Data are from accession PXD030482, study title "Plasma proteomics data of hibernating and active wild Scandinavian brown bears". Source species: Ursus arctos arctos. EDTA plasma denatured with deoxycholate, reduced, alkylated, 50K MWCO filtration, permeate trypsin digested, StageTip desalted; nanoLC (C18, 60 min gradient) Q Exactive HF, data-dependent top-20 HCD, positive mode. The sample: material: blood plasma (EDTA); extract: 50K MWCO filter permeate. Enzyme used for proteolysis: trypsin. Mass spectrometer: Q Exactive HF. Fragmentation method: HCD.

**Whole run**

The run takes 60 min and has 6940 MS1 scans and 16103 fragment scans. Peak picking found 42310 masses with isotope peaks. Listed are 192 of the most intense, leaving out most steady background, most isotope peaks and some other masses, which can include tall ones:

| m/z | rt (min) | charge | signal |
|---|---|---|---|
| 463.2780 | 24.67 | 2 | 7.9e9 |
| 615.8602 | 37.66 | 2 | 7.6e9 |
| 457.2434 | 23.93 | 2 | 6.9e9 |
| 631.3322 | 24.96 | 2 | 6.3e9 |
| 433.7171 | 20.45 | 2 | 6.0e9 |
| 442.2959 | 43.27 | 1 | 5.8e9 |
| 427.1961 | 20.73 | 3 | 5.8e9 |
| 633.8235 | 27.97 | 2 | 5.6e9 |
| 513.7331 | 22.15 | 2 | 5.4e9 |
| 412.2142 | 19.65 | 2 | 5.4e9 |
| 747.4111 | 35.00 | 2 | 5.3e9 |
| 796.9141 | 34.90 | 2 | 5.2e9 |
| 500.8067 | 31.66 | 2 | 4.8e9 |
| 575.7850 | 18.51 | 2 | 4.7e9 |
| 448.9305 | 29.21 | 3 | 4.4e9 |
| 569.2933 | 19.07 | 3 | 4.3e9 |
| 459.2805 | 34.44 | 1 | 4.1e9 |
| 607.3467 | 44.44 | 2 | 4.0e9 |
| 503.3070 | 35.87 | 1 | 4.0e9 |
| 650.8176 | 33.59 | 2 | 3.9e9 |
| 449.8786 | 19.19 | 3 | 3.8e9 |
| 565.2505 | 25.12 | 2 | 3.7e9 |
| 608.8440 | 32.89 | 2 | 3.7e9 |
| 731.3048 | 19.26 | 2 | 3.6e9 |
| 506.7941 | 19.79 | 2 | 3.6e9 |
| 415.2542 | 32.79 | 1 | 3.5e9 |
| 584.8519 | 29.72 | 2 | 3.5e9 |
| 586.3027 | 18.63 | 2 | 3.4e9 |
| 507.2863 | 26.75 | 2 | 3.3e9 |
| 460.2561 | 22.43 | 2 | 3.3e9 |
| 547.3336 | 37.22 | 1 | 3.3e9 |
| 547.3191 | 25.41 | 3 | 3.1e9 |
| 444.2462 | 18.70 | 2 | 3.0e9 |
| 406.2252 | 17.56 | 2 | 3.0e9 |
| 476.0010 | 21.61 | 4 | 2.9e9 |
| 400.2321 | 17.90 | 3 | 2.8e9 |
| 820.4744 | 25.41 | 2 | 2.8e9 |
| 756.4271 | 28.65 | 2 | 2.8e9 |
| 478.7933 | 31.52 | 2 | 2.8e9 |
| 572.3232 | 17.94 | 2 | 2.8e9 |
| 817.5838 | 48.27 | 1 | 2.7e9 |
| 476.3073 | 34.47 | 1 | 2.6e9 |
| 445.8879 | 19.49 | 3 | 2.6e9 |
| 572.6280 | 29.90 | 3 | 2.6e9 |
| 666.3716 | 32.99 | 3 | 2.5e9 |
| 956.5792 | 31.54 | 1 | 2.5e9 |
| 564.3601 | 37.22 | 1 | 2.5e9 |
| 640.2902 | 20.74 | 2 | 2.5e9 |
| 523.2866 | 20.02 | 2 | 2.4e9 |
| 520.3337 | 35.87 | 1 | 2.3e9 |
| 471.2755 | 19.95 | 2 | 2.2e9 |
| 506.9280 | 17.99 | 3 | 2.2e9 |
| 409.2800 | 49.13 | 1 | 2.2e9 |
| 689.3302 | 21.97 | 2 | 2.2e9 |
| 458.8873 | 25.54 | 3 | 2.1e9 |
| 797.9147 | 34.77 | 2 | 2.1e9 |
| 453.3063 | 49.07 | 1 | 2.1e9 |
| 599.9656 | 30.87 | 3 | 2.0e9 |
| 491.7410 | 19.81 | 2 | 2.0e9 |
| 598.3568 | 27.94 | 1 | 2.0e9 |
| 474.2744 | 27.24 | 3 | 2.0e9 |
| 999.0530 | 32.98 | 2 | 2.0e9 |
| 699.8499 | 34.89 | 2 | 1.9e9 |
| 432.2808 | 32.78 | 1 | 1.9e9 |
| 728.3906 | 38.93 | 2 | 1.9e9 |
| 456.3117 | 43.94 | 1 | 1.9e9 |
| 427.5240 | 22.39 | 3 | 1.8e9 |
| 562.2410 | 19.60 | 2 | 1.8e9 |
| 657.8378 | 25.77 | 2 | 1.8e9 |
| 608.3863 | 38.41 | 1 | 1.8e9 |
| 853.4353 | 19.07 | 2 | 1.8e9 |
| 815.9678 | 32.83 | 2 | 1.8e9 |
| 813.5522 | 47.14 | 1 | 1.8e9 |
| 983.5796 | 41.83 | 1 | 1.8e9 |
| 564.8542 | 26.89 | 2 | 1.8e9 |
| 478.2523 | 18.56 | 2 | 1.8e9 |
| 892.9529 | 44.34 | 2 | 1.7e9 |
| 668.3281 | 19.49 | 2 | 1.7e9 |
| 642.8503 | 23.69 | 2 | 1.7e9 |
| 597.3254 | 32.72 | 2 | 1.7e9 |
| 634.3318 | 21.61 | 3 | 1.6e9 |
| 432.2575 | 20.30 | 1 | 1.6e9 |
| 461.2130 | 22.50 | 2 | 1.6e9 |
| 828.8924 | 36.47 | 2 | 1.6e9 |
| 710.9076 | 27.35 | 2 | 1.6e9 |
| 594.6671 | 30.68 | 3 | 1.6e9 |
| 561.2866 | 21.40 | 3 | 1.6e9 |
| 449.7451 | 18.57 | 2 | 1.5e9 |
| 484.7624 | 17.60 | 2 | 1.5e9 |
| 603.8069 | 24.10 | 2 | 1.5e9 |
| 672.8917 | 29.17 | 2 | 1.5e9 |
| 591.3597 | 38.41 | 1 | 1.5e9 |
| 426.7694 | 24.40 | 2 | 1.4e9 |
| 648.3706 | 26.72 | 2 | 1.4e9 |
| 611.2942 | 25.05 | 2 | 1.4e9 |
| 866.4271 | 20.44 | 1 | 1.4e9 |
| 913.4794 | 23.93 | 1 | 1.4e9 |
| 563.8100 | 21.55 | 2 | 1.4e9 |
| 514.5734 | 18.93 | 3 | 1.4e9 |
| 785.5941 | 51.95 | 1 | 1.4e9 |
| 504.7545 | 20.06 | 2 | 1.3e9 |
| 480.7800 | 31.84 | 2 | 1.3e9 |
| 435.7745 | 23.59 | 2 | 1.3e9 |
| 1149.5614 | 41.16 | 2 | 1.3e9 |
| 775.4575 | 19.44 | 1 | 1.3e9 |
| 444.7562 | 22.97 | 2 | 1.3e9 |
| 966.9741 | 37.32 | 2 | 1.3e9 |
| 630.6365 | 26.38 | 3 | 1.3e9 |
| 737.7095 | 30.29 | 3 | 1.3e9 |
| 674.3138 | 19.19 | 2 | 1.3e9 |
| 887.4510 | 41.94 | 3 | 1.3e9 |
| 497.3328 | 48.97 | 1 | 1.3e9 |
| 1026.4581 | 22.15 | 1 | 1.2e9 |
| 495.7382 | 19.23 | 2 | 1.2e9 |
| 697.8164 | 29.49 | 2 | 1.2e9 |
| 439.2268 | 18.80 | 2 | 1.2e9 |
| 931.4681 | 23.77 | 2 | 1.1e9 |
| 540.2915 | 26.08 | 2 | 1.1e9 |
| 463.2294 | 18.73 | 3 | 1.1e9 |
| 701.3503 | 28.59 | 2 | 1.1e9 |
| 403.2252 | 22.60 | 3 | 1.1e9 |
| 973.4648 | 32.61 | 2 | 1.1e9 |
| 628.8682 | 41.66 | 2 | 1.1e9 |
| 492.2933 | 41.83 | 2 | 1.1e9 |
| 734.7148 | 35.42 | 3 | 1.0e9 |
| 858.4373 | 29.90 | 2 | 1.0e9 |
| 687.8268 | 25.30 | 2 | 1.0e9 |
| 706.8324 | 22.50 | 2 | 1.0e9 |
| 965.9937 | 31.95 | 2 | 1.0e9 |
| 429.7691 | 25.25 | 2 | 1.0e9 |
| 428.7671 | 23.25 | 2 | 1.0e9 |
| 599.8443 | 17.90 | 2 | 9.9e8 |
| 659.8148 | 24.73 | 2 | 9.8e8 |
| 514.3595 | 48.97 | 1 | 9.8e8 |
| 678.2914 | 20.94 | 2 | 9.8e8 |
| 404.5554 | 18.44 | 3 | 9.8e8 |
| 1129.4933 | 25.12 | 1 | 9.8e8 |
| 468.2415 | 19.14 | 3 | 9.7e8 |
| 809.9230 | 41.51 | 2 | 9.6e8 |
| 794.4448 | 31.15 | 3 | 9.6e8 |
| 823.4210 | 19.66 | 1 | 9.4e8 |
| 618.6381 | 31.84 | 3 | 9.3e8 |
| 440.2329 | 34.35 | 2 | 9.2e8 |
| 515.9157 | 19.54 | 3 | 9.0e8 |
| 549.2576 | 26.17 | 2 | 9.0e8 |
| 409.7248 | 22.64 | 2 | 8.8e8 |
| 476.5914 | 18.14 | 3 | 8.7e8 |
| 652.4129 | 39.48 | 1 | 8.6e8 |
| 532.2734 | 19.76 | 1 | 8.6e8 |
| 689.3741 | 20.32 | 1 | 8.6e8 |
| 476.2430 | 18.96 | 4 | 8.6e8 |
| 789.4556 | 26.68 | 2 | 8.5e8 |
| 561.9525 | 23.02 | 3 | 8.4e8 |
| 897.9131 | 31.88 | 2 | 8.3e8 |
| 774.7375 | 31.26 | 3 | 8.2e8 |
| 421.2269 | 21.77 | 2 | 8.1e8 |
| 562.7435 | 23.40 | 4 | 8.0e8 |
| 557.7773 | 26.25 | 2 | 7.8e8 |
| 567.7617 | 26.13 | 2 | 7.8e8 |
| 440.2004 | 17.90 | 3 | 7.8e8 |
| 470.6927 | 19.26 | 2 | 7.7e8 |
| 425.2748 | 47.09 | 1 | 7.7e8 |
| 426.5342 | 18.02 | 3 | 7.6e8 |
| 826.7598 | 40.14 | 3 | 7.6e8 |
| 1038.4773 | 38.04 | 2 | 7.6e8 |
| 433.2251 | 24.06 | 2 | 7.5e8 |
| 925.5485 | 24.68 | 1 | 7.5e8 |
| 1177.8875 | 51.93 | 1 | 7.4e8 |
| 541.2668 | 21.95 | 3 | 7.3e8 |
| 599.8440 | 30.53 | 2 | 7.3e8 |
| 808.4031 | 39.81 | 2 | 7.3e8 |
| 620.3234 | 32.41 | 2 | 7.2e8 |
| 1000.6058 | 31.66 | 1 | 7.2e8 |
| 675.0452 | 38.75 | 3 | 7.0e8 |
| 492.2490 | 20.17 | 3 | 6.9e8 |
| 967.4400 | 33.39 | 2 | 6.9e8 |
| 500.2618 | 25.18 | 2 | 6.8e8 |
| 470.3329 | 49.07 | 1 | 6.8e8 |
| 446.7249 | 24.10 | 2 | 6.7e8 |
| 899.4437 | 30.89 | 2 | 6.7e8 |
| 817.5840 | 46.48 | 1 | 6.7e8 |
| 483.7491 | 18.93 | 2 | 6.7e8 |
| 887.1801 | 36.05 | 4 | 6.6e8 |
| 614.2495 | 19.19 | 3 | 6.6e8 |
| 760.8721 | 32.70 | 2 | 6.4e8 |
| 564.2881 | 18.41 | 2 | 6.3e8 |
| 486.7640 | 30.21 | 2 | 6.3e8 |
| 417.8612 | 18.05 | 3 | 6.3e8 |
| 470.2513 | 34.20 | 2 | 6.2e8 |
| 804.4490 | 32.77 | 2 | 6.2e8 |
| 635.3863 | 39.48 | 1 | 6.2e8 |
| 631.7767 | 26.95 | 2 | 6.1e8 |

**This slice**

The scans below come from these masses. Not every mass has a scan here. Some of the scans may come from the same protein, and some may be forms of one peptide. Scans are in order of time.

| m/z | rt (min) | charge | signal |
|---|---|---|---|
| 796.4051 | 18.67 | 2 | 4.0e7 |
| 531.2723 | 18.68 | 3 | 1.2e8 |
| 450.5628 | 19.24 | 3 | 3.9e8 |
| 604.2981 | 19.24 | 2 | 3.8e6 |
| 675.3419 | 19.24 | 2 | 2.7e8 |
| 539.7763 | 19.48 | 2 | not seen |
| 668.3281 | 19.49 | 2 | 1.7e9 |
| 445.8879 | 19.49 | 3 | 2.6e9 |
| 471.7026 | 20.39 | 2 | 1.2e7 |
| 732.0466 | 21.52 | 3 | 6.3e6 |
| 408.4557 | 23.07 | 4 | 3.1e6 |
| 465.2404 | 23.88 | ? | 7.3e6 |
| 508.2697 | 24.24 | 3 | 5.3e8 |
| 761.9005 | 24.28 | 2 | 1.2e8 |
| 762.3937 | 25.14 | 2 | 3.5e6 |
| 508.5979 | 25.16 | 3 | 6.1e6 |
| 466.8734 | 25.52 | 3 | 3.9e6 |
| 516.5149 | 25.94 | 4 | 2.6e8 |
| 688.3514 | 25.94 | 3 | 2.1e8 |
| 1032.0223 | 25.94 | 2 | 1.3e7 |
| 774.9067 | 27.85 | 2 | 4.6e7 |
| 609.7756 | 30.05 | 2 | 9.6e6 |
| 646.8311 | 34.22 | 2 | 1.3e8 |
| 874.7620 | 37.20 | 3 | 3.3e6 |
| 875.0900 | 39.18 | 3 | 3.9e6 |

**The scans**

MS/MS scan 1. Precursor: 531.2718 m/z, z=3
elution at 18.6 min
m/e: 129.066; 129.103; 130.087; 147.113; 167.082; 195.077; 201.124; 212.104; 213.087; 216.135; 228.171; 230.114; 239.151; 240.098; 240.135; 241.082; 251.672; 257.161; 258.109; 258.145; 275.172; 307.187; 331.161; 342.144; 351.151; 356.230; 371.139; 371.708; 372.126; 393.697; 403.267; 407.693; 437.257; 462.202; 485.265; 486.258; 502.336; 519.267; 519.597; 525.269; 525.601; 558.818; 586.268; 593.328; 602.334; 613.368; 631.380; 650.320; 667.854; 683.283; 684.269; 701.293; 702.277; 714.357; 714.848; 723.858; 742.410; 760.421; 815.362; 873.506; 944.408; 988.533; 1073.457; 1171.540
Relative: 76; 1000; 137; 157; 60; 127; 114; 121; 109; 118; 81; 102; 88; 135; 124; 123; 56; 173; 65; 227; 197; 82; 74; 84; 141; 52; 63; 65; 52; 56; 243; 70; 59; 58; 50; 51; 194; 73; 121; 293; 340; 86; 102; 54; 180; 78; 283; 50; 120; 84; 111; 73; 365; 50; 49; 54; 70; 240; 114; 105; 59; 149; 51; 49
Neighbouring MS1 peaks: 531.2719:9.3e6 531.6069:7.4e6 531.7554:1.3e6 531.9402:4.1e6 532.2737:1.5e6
Best hit: QEMSKDLEEVKQK
How sure: 99%
Source protein: Apolipoprotein A-I (APOA1, A0A452S0P0, Ursus americanus)
Ions assigned: y1-18 (129.10), y1-17 (130.09), y1 (147.11), internal SK (216.14), internal VK (228.17), a2 (230.11), b2-18 (240.10), b2-17 (241.08), y4^2+ (251.67), y2-18 (257.16), b2 (258.11), y2-17 (258.15), y2 (275.17), y5-18^2+ (307.19), internal SKD (331.16), b6-18^2+ (351.15), internal VKQ (356.23), b3-18 (371.14), y6-18^2+ (371.71), b3-17 (372.13), y3 (403.27), b7-18^2+ (407.69), y7^2+ (437.26), internal MSKD (462.20), y8-17^2+ (486.26), y4 (502.34), prec-18^3+ (525.27), prec-17^3+ (525.60), y9^2+ (558.82), b5-18 (586.27), y10-18^2+ (593.33), y10^2+ (602.33), y5-18 (613.37), y5 (631.38), b11-18^2+ (650.32), y11^2+ (667.85), b6-18 (701.29), b6-17 (702.28), y12-17^2+ (723.86), y6-18 (742.41), y6 (760.42), b7-17 (815.36), y7 (873.51), b8-17 (944.41), y8 (988.53), b9-17 (1073.46), b10-18 (1171.54)

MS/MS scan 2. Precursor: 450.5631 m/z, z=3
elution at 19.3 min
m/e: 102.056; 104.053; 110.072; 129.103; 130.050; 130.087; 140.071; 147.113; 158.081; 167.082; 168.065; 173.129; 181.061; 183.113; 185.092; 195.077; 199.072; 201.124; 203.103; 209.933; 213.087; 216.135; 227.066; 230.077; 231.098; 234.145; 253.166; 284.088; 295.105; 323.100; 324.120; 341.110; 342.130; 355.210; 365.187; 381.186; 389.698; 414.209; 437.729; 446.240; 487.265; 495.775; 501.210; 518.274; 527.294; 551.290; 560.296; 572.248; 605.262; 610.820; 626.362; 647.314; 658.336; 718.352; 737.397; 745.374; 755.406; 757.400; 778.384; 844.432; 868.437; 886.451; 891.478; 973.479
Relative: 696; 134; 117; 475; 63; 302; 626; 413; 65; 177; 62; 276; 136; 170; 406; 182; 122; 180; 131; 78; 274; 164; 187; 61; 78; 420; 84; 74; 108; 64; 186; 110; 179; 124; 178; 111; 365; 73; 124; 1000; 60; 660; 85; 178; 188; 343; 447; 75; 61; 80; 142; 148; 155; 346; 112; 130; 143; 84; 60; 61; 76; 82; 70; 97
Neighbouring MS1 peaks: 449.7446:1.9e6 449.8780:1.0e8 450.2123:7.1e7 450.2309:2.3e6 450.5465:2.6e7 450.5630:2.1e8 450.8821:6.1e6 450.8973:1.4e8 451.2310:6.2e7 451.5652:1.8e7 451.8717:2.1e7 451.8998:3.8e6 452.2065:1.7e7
Best hit: ETEVLRQEMSK
How sure: 99%
Source protein: Apolipoprotein A-I (APOA1, A0A452S0P0, Ursus americanus)
Ions assigned: a1 (102.06), M immonium (104.05), y1-18 (129.10), y1-17 (130.09), y1 (147.11), a2 (203.10), b2-18 (213.09), y2-18 (216.14), b2 (231.10), y2 (234.15), b3-18 (342.13), y3 (365.19), y6-17^2+ (381.19), y6^2+ (389.70), internal RQE (414.21), y7-17^2+ (437.73), y7^2+ (446.24), y8-17^2+ (487.27), y8^2+ (495.78), internal LRQE (527.29), y9-18^2+ (551.29), y9^2+ (560.30), y5-17 (605.26), y10^2+ (610.82), y6 (778.38), y7 (891.48)
Apparently also in the isolation window: EDGGASLAEYHAK (3+, m/z 449.88): y3 (355.21), y4 (518.27), y5 (647.31), y6 (718.35)

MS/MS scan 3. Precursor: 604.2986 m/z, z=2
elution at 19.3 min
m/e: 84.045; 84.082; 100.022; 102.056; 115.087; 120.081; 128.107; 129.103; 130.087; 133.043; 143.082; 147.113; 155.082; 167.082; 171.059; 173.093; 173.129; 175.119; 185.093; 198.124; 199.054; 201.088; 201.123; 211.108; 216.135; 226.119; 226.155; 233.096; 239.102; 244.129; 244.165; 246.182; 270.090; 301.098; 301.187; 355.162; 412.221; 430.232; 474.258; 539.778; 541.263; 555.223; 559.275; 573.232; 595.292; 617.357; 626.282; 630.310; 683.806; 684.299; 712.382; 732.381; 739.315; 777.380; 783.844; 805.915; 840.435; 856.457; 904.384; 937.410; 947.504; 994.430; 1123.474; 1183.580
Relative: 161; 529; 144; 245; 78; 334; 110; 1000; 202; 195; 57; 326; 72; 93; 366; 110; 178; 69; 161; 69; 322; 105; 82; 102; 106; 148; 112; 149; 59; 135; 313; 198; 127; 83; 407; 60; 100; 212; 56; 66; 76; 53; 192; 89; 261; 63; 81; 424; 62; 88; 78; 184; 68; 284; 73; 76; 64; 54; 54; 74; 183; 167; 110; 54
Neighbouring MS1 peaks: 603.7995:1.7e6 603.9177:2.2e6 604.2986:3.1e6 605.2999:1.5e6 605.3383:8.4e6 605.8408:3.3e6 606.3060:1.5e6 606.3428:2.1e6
Best hit: EMSKDLEEVK
How sure: 99%
Source protein: Apolipoprotein A-I (APOA1, A0A452S0P0, Ursus americanus)
Ions assigned: E-18 immonium (84.05), K-17 immonium (84.08), a1 (102.06), y1-18 (129.10), y1-17 (130.09), y1 (147.11), a2 (233.10), y2 (246.18), y8^2+ (474.26), y9^2+ (539.78), b5-18 (573.23), prec-18^2+ (595.29), y5 (617.36), y6 (732.38), y8 (947.50)

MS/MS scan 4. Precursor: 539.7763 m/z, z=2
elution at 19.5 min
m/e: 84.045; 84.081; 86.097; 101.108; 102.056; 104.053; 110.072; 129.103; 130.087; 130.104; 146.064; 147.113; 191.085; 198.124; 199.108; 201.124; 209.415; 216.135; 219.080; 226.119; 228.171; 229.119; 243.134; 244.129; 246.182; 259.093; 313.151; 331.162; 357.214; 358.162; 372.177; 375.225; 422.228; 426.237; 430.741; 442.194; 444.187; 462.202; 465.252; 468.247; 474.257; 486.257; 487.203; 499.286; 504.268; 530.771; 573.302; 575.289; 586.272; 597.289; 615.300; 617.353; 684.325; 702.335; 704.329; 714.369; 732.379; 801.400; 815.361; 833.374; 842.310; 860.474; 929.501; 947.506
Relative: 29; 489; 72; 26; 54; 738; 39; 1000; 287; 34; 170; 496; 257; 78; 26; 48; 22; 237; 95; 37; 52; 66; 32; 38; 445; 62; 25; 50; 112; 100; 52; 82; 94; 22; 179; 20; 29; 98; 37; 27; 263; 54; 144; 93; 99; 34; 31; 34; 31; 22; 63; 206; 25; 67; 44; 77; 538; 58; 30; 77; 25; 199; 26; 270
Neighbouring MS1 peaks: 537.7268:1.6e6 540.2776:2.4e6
Relative to scan 3, this peptide measures about 129.04 Da lighter. Recurring here: scan 3's y1, y2, y5, y6, y8 and y8^2+.
Best hit: MSKDLEEVK
How sure: 99%
Source protein: Apolipoprotein A-I (APOA1, A0A452S0P0, Ursus americanus)
Ions assigned: E-18 immonium (84.05), K-17 immonium (84.08), L/I immonium (86.10), K immonium (101.11), E immonium (102.06), M immonium (104.05), y1-18 (129.10), y1-17 (130.09), y1-18 13C (130.10), y1 (147.11), a2 (191.09), internal SK-18 (198.12), internal DL-28 (201.12), internal SK (216.14), b2 (219.08), y2-18 (228.17), internal DL (229.12), internal LE (243.13), internal KD (244.13), y2 (246.18), internal EE (259.09), internal SKD-18 (313.15), internal SKD (331.16), y3-18 (357.21), internal DLE (358.16), internal LEE (372.18), y3 (375.23), y7-17^2+ (422.23), y7^2+ (430.74), b4-18 (444.19), b4 (462.20), y8-18^2+ (465.25), y8^2+ (474.26), y4-18 (486.26), internal DLEE (487.20), y4 (504.27), prec-18^2+ (530.77), b5 (575.29), y5 (617.35), b6 (704.33), y6-18 (714.37), y6 (732.38), b7-18 (815.36), b7 (833.37), y7 (860.47), y8-18 (929.50), y8 (947.51)

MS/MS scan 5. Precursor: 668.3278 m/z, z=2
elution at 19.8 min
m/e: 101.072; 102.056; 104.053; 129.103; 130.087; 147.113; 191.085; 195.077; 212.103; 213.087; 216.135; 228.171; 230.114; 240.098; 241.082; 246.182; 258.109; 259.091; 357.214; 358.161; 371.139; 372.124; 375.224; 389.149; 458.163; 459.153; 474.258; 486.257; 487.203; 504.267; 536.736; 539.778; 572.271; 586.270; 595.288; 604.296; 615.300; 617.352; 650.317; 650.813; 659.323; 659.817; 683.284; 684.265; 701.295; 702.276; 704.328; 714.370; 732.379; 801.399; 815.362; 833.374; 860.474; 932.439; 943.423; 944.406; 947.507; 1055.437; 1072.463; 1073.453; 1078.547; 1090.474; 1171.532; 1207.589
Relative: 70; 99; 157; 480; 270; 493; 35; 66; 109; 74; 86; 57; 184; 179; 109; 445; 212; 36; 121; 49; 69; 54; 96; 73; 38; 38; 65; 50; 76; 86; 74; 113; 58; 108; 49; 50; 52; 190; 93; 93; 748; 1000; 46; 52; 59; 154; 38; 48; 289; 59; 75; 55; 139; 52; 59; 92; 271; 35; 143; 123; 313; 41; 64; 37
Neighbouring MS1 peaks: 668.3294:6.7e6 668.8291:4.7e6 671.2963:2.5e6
Compared with scan 3, this peptide measures about 128.06 Da heavier. Shared peaks include that scan's y1, y2, y5, y6, y8, y8^2+ and y9^2+.
Best hit: QEMSKDLEEVK
How sure: 99%
Source protein: Apolipoprotein A-I (APOA1, A0A452S0P0, Ursus americanus)
Ions assigned: a1 (101.07), E immonium (102.06), M immonium (104.05), y1-18 (129.10), y1-17 (130.09), y1 (147.11), internal SK (216.14), y2-18 (228.17), a2 (230.11), b2-18 (240.10), b2-17 (241.08), y2 (246.18), b2 (258.11), internal EE (259.09), y3-18 (357.21), internal DLE (358.16), b3-18 (371.14), b3-17 (372.12), y3 (375.22), b3 (389.15), b4-17 (459.15), y8^2+ (474.26), y4-18 (486.26), internal DLEE (487.20), y4 (504.27), b9-18^2+ (536.74), y9^2+ (539.78), b5-18 (586.27), y10-18^2+ (595.29), y10^2+ (604.30), y5 (617.35), prec-18^2+ (659.32), prec-17^2+ (659.82), b6-18 (701.30), b6-17 (702.28), y6-18 (714.37), y6 (732.38), b7-17 (815.36), y7 (860.47), b8-18 (943.42), b8-17 (944.41), y8 (947.51), b9-18 (1072.46), b9-17 (1073.45), y9 (1078.55), b9 (1090.47), b10-18 (1171.53), y10 (1207.59)

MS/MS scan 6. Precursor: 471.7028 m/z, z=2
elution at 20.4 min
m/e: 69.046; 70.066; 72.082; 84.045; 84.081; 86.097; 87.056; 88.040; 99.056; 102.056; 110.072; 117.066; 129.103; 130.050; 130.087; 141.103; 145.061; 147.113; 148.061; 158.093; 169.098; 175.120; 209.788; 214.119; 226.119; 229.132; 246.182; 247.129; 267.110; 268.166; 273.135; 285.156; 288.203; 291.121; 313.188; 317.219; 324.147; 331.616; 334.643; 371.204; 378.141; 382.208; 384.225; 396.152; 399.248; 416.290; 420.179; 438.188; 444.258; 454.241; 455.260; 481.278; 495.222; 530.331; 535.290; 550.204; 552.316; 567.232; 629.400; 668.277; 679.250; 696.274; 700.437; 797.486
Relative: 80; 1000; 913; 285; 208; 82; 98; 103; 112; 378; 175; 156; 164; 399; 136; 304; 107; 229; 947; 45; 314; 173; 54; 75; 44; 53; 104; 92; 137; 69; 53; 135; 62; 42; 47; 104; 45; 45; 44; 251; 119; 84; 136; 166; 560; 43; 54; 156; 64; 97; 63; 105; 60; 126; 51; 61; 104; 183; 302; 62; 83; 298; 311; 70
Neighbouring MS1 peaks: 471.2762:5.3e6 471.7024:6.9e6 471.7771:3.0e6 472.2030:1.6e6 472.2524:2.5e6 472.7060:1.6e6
Best hit: NWHEEVE
How sure: 95%
Source protein: Apolipoprotein A-I (APOA1, A0A452S0P0, Ursus americanus)
Ions assigned: V immonium (72.08), E-18 immonium (84.05), a1 (87.06), E immonium (102.06), H immonium (110.07), y1-18 (130.05), y1 (148.06), y2 (247.13), a2 (273.14), internal HEE-18 (378.14), internal HEE (396.15), b3-18 (420.18), b3 (438.19), internal HEEV (495.22), b4-17 (550.20), b4 (567.23), a5 (668.28), b5-17 (679.25), b5 (696.27)

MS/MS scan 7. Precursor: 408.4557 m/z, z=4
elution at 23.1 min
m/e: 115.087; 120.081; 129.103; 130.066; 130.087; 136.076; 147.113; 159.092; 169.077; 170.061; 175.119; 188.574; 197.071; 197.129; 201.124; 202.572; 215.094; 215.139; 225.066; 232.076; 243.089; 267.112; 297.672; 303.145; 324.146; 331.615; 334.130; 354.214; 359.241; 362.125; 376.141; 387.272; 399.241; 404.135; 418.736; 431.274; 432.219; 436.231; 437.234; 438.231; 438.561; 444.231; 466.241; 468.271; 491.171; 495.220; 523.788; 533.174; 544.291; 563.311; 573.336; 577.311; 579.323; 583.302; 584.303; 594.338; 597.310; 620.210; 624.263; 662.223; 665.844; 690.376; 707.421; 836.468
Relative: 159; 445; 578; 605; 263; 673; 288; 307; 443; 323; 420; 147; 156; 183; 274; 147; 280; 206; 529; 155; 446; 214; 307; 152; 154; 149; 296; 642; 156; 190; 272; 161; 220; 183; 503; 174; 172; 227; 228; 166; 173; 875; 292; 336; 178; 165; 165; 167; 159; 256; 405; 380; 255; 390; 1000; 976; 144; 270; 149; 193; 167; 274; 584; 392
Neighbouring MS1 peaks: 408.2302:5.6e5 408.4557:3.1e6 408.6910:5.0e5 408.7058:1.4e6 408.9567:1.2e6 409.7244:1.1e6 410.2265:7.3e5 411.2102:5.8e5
Best hit: NWHEEVELYRQK
How sure: 99%
Source protein: Apolipoprotein A-I (APOA1, A0A452S0P0, Ursus americanus)
Ions assigned: y1-18 (129.10), y1-17 (130.09), Y immonium (136.08), y1 (147.11), W immonium (159.09), y4^2+ (297.67), y5^2+ (354.21), y6^2+ (418.74), y3 (431.27), y10^3+ (444.23), y7^2+ (468.27), internal HEEV (495.22), y8-18^2+ (523.79), y4-17 (577.31), y4 (594.34), y9^2+ (597.31), y10^2+ (665.84), y5 (707.42), y6 (836.47)

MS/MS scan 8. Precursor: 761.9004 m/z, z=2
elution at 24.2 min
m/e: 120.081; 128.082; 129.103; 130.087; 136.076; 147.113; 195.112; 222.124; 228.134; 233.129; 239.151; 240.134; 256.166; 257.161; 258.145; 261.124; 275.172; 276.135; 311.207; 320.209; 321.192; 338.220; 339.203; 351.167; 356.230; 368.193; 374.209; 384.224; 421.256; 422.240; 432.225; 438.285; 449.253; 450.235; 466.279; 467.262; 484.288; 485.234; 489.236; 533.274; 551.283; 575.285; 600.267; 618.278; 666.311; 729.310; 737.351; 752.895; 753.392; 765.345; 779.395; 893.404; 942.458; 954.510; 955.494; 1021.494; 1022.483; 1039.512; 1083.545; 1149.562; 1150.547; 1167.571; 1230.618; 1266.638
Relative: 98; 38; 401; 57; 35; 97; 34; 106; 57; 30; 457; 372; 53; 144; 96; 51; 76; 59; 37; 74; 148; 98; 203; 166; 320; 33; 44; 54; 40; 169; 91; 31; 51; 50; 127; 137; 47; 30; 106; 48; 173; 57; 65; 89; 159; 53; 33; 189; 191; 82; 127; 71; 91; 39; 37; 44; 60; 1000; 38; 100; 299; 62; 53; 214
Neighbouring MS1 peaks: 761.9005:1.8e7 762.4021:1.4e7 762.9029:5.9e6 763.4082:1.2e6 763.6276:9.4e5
Best hit: QKVQPYLDEFQK
How sure: 99%
Source protein: Apolipoprotein A-I (APOA1, A0A452S0P0, Ursus americanus)
Ions assigned: F immonium (120.08), y1-18 (129.10), y1-17 (130.09), Y immonium (136.08), y1 (147.11), internal VQ (228.13), internal PY-28 (233.13), b2-18 (239.15), b2-17 (240.13), b2 (257.16), y2-17 (258.15), internal PY (261.12), y2 (275.17), internal FQ (276.14), b3-18 (338.22), b3-17 (339.20), b3 (356.23), internal PYL (374.21), y3 (422.24), b4-18 (466.28), b4-17 (467.26), b4 (484.29), internal PYLD (489.24), y4-18 (533.27), y4 (551.28), y9-18^2+ (575.29), internal PYLDE (618.28), y5 (666.31), prec-18^2+ (752.90), prec-17^2+ (753.39), internal PYLDEF (765.35), y6 (779.40), y7 (942.46), b8-18 (954.51), b8-17 (955.49), y8-18 (1021.49), y8-17 (1022.48), y8 (1039.51), b9-18 (1083.55), y9-18 (1149.56), y9-17 (1150.55), y9 (1167.57), b10-18 (1230.62), y10 (1266.64)

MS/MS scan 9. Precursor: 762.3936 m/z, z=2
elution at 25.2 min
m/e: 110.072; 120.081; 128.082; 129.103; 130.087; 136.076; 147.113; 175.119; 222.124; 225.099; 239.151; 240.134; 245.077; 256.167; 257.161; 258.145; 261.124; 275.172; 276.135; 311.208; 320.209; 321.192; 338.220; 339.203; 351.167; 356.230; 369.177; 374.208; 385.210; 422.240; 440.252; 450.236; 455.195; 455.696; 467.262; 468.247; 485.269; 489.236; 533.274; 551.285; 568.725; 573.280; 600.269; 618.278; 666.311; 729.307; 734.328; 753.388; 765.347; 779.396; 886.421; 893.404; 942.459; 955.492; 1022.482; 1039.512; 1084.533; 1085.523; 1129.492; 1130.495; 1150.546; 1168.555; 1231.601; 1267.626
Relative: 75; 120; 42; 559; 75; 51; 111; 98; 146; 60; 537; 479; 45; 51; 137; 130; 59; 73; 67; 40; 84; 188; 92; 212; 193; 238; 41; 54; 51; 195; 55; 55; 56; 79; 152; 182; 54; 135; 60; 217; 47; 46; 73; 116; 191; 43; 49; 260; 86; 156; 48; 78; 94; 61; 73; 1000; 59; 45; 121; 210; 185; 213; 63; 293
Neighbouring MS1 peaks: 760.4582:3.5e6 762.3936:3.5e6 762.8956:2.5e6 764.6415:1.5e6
Against scan 8, this peptide measures about 0.99 Da heavier. Recurring here: that scan's y1, y2, y3, y4, y5, y6, y7 and y8. Moved by the same mass: scan 8's b4 to 485.27, y9 to 1168.56, y10 to 1267.63.
Best hit: QKVQ(+0.98)PYLDEFQK
How sure: 99%
Source protein: Apolipoprotein A-I (APOA1, A0A452S0P0, Ursus americanus)
Ions assigned: F immonium (120.08), y1-18 (129.10), y1-17 (130.09), Y immonium (136.08), y1 (147.11), b2-18 (239.15), b2-17 (240.13), internal DE (245.08), b2 (257.16), y2-17 (258.15), internal PY (261.12), y2 (275.17), internal FQ (276.14), b3-18 (338.22), b3-17 (339.20), b3 (356.23), internal PYL (374.21), y3 (422.24), b4-18 (467.26), b4-17 (468.25), b4 (485.27), internal VQ(+0.98)PY (489.24), y4-18 (533.27), y4 (551.29), internal PYLDE (618.28), y5 (666.31), prec-18^2+ (753.39), internal PYLDEF (765.35), y6 (779.40), y7 (942.46), b8-18 (955.49), y8-17 (1022.48), y8 (1039.51), b9-18 (1084.53), b9-17 (1085.52), y9-18 (1150.55), y9 (1168.56), b10-18 (1231.60), y10 (1267.63)

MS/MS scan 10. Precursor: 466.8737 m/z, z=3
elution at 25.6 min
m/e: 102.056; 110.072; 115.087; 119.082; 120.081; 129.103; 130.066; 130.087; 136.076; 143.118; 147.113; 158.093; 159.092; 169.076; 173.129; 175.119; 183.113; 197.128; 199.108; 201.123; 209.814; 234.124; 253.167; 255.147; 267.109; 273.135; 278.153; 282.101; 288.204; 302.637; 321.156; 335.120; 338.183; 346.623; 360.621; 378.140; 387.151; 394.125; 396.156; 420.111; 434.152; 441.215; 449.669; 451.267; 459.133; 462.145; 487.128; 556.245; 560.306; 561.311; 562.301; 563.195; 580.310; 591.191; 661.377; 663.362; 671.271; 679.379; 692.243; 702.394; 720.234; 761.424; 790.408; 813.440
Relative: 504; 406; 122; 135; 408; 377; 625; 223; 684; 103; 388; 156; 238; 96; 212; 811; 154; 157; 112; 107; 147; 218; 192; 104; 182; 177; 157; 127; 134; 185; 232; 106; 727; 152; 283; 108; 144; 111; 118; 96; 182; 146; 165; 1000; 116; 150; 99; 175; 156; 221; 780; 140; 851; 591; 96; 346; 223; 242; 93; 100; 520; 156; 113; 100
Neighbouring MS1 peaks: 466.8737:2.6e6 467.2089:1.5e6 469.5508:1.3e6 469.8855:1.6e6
Best hit: NWHEEVELYR with an aluminium ion in place of three protons (+23.958 Da) (unlocalised)
How sure: 90%
Source protein: Apolipoprotein A-I (APOA1, A0A452S0P0, Ursus americanus)
Ions assigned: E immonium (102.06), H immonium (110.07), Y immonium (136.08), y1-17 (158.09), W immonium (159.09), y1 (175.12), a2 (273.14), y2-17 (321.16), y2 (338.18), b5^2+ (360.62), internal HE(+23.96)E (420.11), y3 (451.27), y4-18 (562.30), a4 (563.20), y4 (580.31), b4 (591.19), y5 (679.38), a5 (692.24), b5 (720.23), y6-18 (790.41)

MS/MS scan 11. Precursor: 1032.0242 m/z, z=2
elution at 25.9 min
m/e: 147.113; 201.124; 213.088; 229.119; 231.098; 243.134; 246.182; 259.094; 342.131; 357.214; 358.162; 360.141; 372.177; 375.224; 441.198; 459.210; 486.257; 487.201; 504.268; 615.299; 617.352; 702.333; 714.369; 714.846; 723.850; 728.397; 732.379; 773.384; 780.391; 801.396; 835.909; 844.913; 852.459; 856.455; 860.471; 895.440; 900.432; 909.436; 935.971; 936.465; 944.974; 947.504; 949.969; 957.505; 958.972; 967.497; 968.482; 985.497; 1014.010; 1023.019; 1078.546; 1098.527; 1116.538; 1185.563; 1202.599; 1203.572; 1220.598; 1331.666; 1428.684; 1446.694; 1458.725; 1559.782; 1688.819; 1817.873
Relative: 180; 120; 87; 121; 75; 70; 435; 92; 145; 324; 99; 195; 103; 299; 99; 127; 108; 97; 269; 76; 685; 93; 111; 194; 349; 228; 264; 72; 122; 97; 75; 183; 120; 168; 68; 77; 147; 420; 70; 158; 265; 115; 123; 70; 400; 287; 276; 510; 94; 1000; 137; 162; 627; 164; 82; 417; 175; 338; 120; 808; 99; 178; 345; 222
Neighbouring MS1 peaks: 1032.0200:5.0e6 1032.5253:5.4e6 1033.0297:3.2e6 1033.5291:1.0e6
Relative to scan 2, this peptide measures about 713.37 Da heavier. The peaks in common include that scan's b2 and y1. Moved by the same mass, divided by the ion's charge: that scan's y2 to 947.50 (y8 here), y3 to 1078.55 (y9 here), y8^2+ to 852.46 (y14^2+ here), y10^2+ to 967.50 (y16^2+ here).
Best hit: ETEVLRQEMSKDLEEVK
How sure: 99%
Source protein: Apolipoprotein A-I (APOA1, A0A452S0P0, Ursus americanus)
Ions assigned: y1 (147.11), internal EV-28 (201.12), b2-18 (213.09), internal EV (229.12), b2 (231.10), internal LE (243.13), y2 (246.18), internal EE (259.09), b3-18 (342.13), y3-18 (357.21), internal DLE (358.16), b3 (360.14), internal LEE (372.18), y3 (375.22), b4-18 (441.20), b4 (459.21), y4-18 (486.26), internal DLEE (487.20), y4 (504.27), y5 (617.35), y6-18 (714.37), b12-18^2+ (714.85), b12^2+ (723.85), b6 (728.40), y6 (732.38), b13^2+ (780.39), b14-18^2+ (835.91), b14^2+ (844.91), y14^2+ (852.46), b7 (856.46), y7 (860.47), b15-18^2+ (900.43), b15^2+ (909.44), y8 (947.50), b16-18^2+ (949.97), a8 (957.51), b16^2+ (958.97), y16^2+ (967.50), b8 (985.50), prec-18^2+ (1023.02), y9 (1078.55), b9-18 (1098.53), b9 (1116.54), b10-18 (1185.56), b10 (1203.57), b11 (1331.67), b12-18 (1428.68), b12 (1446.69), b13 (1559.78), b14 (1688.82), b15 (1817.87)

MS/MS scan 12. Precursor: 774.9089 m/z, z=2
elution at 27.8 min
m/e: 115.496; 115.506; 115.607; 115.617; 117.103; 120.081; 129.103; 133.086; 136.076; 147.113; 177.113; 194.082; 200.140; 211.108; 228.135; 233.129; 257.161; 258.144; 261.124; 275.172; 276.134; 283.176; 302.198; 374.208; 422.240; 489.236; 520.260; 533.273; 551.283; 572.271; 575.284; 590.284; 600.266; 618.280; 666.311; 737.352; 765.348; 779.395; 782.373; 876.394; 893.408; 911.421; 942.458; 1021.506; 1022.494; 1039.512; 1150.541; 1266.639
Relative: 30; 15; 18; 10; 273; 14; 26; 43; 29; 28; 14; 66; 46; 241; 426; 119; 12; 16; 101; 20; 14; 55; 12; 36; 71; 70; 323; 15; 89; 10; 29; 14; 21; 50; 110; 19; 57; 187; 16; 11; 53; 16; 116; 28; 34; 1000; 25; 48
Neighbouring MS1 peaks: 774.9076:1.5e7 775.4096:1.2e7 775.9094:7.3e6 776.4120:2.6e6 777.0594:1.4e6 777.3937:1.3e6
Compared with scan 8, the neutral mass is about 26.02 Da heavier. Recurring here: scan 8's y2, y3, y4, y5, y6, y7, y8 and y10. Moved by the same mass: scan 8's b2 to 283.18.
Best hit: (+26.02)-QKVQPYLDEFQK
How sure: 80%
Alternative assignments: anything else (20%)
Source protein: Apolipoprotein A-I (APOA1, A0A452S0P0, Ursus americanus), if the peptide is right
Ions assigned: F immonium (120.08), y1-18 (129.10), Y immonium (136.08), y1 (147.11), internal VQ-28 (200.14), internal VQ (228.14), internal PY-28 (233.13), y2-18 (257.16), y2-17 (258.14), internal PY (261.12), y2 (275.17), internal FQ (276.13), b2 (283.18), internal PYL (374.21), y3 (422.24), internal PYLD (489.24), y8^2+ (520.26), y4-18 (533.27), y4 (551.28), y9-18^2+ (575.28), internal PYLDE (618.28), y5 (666.31), internal PYLDEF (765.35), y6 (779.40), y7 (942.46), y8-18 (1021.51), y8-17 (1022.49), y8 (1039.51), y9-17 (1150.54), y10 (1266.64)

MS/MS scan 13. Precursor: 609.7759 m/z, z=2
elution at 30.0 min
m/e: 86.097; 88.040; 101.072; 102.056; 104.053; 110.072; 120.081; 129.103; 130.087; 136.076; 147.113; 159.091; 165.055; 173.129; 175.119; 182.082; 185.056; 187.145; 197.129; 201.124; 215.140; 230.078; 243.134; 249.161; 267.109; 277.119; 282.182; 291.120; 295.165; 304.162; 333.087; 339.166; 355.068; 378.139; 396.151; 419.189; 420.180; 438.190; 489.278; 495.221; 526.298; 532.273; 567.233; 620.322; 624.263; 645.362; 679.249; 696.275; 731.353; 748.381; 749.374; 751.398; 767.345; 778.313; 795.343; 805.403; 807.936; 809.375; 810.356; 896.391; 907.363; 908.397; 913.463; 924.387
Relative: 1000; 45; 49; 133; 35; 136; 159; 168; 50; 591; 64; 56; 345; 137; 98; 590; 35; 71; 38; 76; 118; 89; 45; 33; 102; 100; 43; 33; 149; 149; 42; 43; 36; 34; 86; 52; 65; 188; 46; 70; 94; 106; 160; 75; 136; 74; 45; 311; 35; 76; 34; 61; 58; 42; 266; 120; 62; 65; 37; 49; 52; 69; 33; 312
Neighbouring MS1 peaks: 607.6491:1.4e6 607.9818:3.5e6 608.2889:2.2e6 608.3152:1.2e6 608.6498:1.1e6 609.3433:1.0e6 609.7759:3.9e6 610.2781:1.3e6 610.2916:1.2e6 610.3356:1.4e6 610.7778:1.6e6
Relative to scan 6, this peptide measures about 276.15 Da heavier. Shared peaks include that scan's b3, b4 and b5.
Best hit: NWHEEVELY
How sure: 99%
Source protein: Apolipoprotein A-I (APOA1, A0A452S0P0, Ursus americanus)
Ions assigned: L/I immonium (86.10), E immonium (102.06), H immonium (110.07), Y immonium (136.08), W immonium (159.09), y1 (182.08), internal EL-28 (215.14), internal EL (243.13), internal HE (267.11), y2 (295.17), internal HEE-18 (378.14), internal HEE (396.15), b3-18 (420.18), b3 (438.19), internal HEEV (495.22), b4 (567.23), b5-17 (679.25), b5 (696.28), a6 (767.35), b6-17 (778.31), b6 (795.34), a7 (896.39), b7-17 (907.36), b7 (924.39)

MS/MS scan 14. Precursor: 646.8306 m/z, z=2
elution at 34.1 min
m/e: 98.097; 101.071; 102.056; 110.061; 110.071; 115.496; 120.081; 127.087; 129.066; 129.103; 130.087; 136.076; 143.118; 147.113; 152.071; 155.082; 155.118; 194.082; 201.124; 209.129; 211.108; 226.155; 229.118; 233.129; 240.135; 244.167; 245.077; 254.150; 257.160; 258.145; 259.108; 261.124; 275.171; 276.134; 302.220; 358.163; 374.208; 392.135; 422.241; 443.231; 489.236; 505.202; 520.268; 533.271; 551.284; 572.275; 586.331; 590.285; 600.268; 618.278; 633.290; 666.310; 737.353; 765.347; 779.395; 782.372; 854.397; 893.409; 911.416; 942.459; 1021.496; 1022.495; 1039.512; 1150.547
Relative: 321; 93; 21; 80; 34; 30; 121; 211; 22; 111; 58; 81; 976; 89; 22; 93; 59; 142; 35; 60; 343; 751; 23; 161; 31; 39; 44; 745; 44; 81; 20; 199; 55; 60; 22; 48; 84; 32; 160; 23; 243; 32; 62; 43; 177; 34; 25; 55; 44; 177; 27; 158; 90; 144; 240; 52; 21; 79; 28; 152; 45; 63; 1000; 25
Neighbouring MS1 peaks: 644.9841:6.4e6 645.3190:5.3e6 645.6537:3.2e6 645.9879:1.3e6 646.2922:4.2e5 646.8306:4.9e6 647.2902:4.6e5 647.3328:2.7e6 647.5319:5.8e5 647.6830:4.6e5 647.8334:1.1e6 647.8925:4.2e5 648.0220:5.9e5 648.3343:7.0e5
Relative to scan 8, the neutral mass is about 230.14 Da lighter. Shared peaks include scan 8's y1, y2, y3, y4, y5, y6, y7 and y8. Moved by the same mass: scan 8's b4 to 254.15 (b2 here).
Best hit: (+26.02)-VQPYLDEFQK
How sure: 85%
Alternative assignments: anything else (15%)
Source protein: Apolipoprotein A-I (APOA1, A0A452S0P0, Ursus americanus)
Ions assigned: a1 (98.10), Q immonium (101.07), E immonium (102.06), F immonium (120.08), y1-18 (129.10), y1-17 (130.09), Y immonium (136.08), y1 (147.11), internal LD-28 (201.12), a2 (226.16), internal LD (229.12), internal PY-28 (233.13), internal DE (245.08), b2 (254.15), y2-18 (257.16), y2-17 (258.15), internal PY (261.12), y2 (275.17), internal FQ (276.13), internal LDE (358.16), internal PYL (374.21), y3 (422.24), internal PYLD (489.24), y4-18 (533.27), y4 (551.28), internal PYLDE (618.28), y5 (666.31), internal PYLDEF (765.35), y6 (779.40), b7-17 (854.40), y7 (942.46), y8-18 (1021.50), y8 (1039.51), y9-17 (1150.55)

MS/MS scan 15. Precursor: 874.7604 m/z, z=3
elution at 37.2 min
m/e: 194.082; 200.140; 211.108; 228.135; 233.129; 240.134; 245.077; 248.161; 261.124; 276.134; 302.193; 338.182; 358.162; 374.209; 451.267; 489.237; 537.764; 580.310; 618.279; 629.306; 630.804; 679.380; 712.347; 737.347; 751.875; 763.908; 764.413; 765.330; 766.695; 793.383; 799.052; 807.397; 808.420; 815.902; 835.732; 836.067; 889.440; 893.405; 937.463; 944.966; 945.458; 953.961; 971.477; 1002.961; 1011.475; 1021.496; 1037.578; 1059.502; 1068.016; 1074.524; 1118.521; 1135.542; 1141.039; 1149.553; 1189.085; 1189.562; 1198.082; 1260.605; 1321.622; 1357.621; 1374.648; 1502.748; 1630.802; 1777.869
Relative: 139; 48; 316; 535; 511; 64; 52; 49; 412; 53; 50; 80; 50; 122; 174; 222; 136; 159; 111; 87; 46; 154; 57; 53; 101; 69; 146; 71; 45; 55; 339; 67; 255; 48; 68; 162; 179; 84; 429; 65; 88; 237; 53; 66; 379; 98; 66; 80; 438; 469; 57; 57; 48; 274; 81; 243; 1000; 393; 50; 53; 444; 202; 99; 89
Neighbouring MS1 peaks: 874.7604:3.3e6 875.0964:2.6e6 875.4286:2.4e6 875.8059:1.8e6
Against scan 10, the neutral mass is about 1223.66 Da heavier. Recurring here: that scan's y2, y3, y4 and y5.
Best hit: VQPYLDEFQKNWHEEVELYR
How sure: 99%
Source protein: Apolipoprotein A-I (APOA1, A0A452S0P0, Ursus americanus)
Ions assigned: a2 (200.14), b2-17 (211.11), b2 (228.14), internal PY-28 (233.13), internal DE (245.08), internal PY (261.12), internal FQ (276.13), y2 (338.18), internal LDE (358.16), internal PYL (374.21), y3 (451.27), internal PYLD (489.24), y8^2+ (537.76), y4 (580.31), internal PYLDE (618.28), y9^2+ (630.80), y5 (679.38), y11^2+ (751.88), y18^3+ (799.05), y12-17^2+ (807.40), y6 (808.42), y12^2+ (815.90), y13^2+ (889.44), y7 (937.46), y14^2+ (953.96), y15-17^2+ (1002.96), y15^2+ (1011.48), y16-17^2+ (1059.50), y16^2+ (1068.02), y8 (1074.52), y17-17^2+ (1141.04), y17^2+ (1149.55), y18-17^2+ (1189.56), y18^2+ (1198.08), y9 (1260.61), y10-17 (1357.62), y10 (1374.65), y11 (1502.75), y12 (1630.80), y13 (1777.87)

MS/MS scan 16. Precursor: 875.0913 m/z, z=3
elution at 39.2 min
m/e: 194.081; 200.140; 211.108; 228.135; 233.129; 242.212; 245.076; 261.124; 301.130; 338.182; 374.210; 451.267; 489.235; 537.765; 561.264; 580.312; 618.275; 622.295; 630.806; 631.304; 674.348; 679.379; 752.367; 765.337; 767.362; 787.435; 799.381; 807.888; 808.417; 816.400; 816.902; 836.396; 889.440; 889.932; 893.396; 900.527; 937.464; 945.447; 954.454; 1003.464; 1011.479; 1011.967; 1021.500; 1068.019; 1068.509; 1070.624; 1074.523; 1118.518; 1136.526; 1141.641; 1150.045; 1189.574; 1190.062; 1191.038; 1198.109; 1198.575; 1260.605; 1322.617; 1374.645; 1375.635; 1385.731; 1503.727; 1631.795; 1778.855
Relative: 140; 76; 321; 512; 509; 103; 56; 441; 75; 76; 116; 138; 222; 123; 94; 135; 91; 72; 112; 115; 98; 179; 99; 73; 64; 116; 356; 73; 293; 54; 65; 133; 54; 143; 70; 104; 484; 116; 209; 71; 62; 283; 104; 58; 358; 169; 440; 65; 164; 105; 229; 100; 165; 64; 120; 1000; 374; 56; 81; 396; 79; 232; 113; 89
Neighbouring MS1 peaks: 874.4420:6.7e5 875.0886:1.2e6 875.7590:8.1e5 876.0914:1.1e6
Against scan 15, this peptide measures about 0.99 Da heavier. The peaks in common include that scan's y4, y5, y6, y7, y8, y8^2+, y9 and y9^2+. Moved by the same mass, divided by the ion's charge: scan 15's y10 to 1375.64, y11 to 1503.73, y11^2+ to 752.37, y12 to 1631.80, y12^2+ to 816.40.
Best hit: VQPYLDEFQKN(+0.98)WHEEVELYR
How sure: 98%
Source protein: Apolipoprotein A-I (APOA1, A0A452S0P0, Ursus americanus)
Ions assigned: a2 (200.14), b2-17 (211.11), b2 (228.14), internal PY-28 (233.13), internal DE (245.08), internal PY (261.12), y2 (338.18), internal PYL (374.21), y3 (451.27), internal PYLD (489.24), y8^2+ (537.77), y4 (580.31), internal PYLDE (618.28), y9-17^2+ (622.30), y9^2+ (630.81), y9^2+ 13C (631.30), y5 (679.38), y11^2+ (752.37), y18^3+ (799.38), y12-17^2+ (807.89), y6 (808.42), y12^2+ (816.40), y12^2+ 13C (816.90), y13^2+ (889.93), y7 (937.46), y14-18^2+ (945.45), y14^2+ (954.45), y15^2+ (1011.97), y16^2+ (1068.51), y8 (1074.52), y17^2+ (1150.05), y18-17^2+ (1190.06), y18^2+ (1198.58), y9 (1260.61), y10 (1375.64), y11 (1503.73), y12 (1631.80), y13 (1778.86)

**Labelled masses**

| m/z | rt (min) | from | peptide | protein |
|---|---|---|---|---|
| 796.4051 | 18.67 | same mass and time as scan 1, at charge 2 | QEMSKDLEEVKQK | APOA1 |
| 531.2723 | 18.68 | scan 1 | QEMSKDLEEVKQK | APOA1 |
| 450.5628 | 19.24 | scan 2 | ETEVLRQEMSK | APOA1 |
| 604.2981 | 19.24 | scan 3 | EMSKDLEEVK | APOA1 |
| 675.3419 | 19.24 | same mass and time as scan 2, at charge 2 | ETEVLRQEMSK | APOA1 |
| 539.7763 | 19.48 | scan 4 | MSKDLEEVK | APOA1 |
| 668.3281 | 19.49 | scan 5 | QEMSKDLEEVK | APOA1 |
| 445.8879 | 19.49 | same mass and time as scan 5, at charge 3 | QEMSKDLEEVK | APOA1 |
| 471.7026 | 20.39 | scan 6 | NWHEEVE | APOA1 |
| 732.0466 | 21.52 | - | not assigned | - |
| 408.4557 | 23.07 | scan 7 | NWHEEVELYRQK | APOA1 |
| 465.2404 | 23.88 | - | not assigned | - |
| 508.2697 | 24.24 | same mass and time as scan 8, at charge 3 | QKVQPYLDEFQK | APOA1 |
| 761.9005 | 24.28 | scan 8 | QKVQPYLDEFQK | APOA1 |
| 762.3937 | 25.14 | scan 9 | QKVQ(+0.98)PYLDEFQK | APOA1 |
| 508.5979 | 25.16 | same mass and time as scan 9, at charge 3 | QKVQ(+0.98)PYLDEFQK | APOA1 |
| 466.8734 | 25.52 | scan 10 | NWHEEVELYR, carrying an aluminium ion in place of three protons (+23.958 Da) at an undetermined site | APOA1 |
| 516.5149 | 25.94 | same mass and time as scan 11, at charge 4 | ETEVLRQEMSKDLEEVK | APOA1 |
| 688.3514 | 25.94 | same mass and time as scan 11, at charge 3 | ETEVLRQEMSKDLEEVK | APOA1 |
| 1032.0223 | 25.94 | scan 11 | ETEVLRQEMSKDLEEVK | APOA1 |
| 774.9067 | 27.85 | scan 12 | (+26.02)-QKVQPYLDEFQK (uncertain) | APOA1, if the peptide is right |
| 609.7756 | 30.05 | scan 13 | NWHEEVELY | APOA1 |
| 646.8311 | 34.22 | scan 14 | (+26.02)-VQPYLDEFQK | APOA1 |
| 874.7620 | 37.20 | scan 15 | VQPYLDEFQKNWHEEVELYR | APOA1 |
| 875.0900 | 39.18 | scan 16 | VQPYLDEFQKN(+0.98)WHEEVELYR | APOA1 |

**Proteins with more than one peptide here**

- Scans 1, 2, 3, 4, 5, 6, 7, 8, 9, 10, 11, 13, 14, 15 and 16: 13 peptides of Apolipoprotein A-I (APOA1, A0A452S0P0, Ursus americanus). These scans cover residues 101-141 of its 266 residues. Scan 12 may belong here too.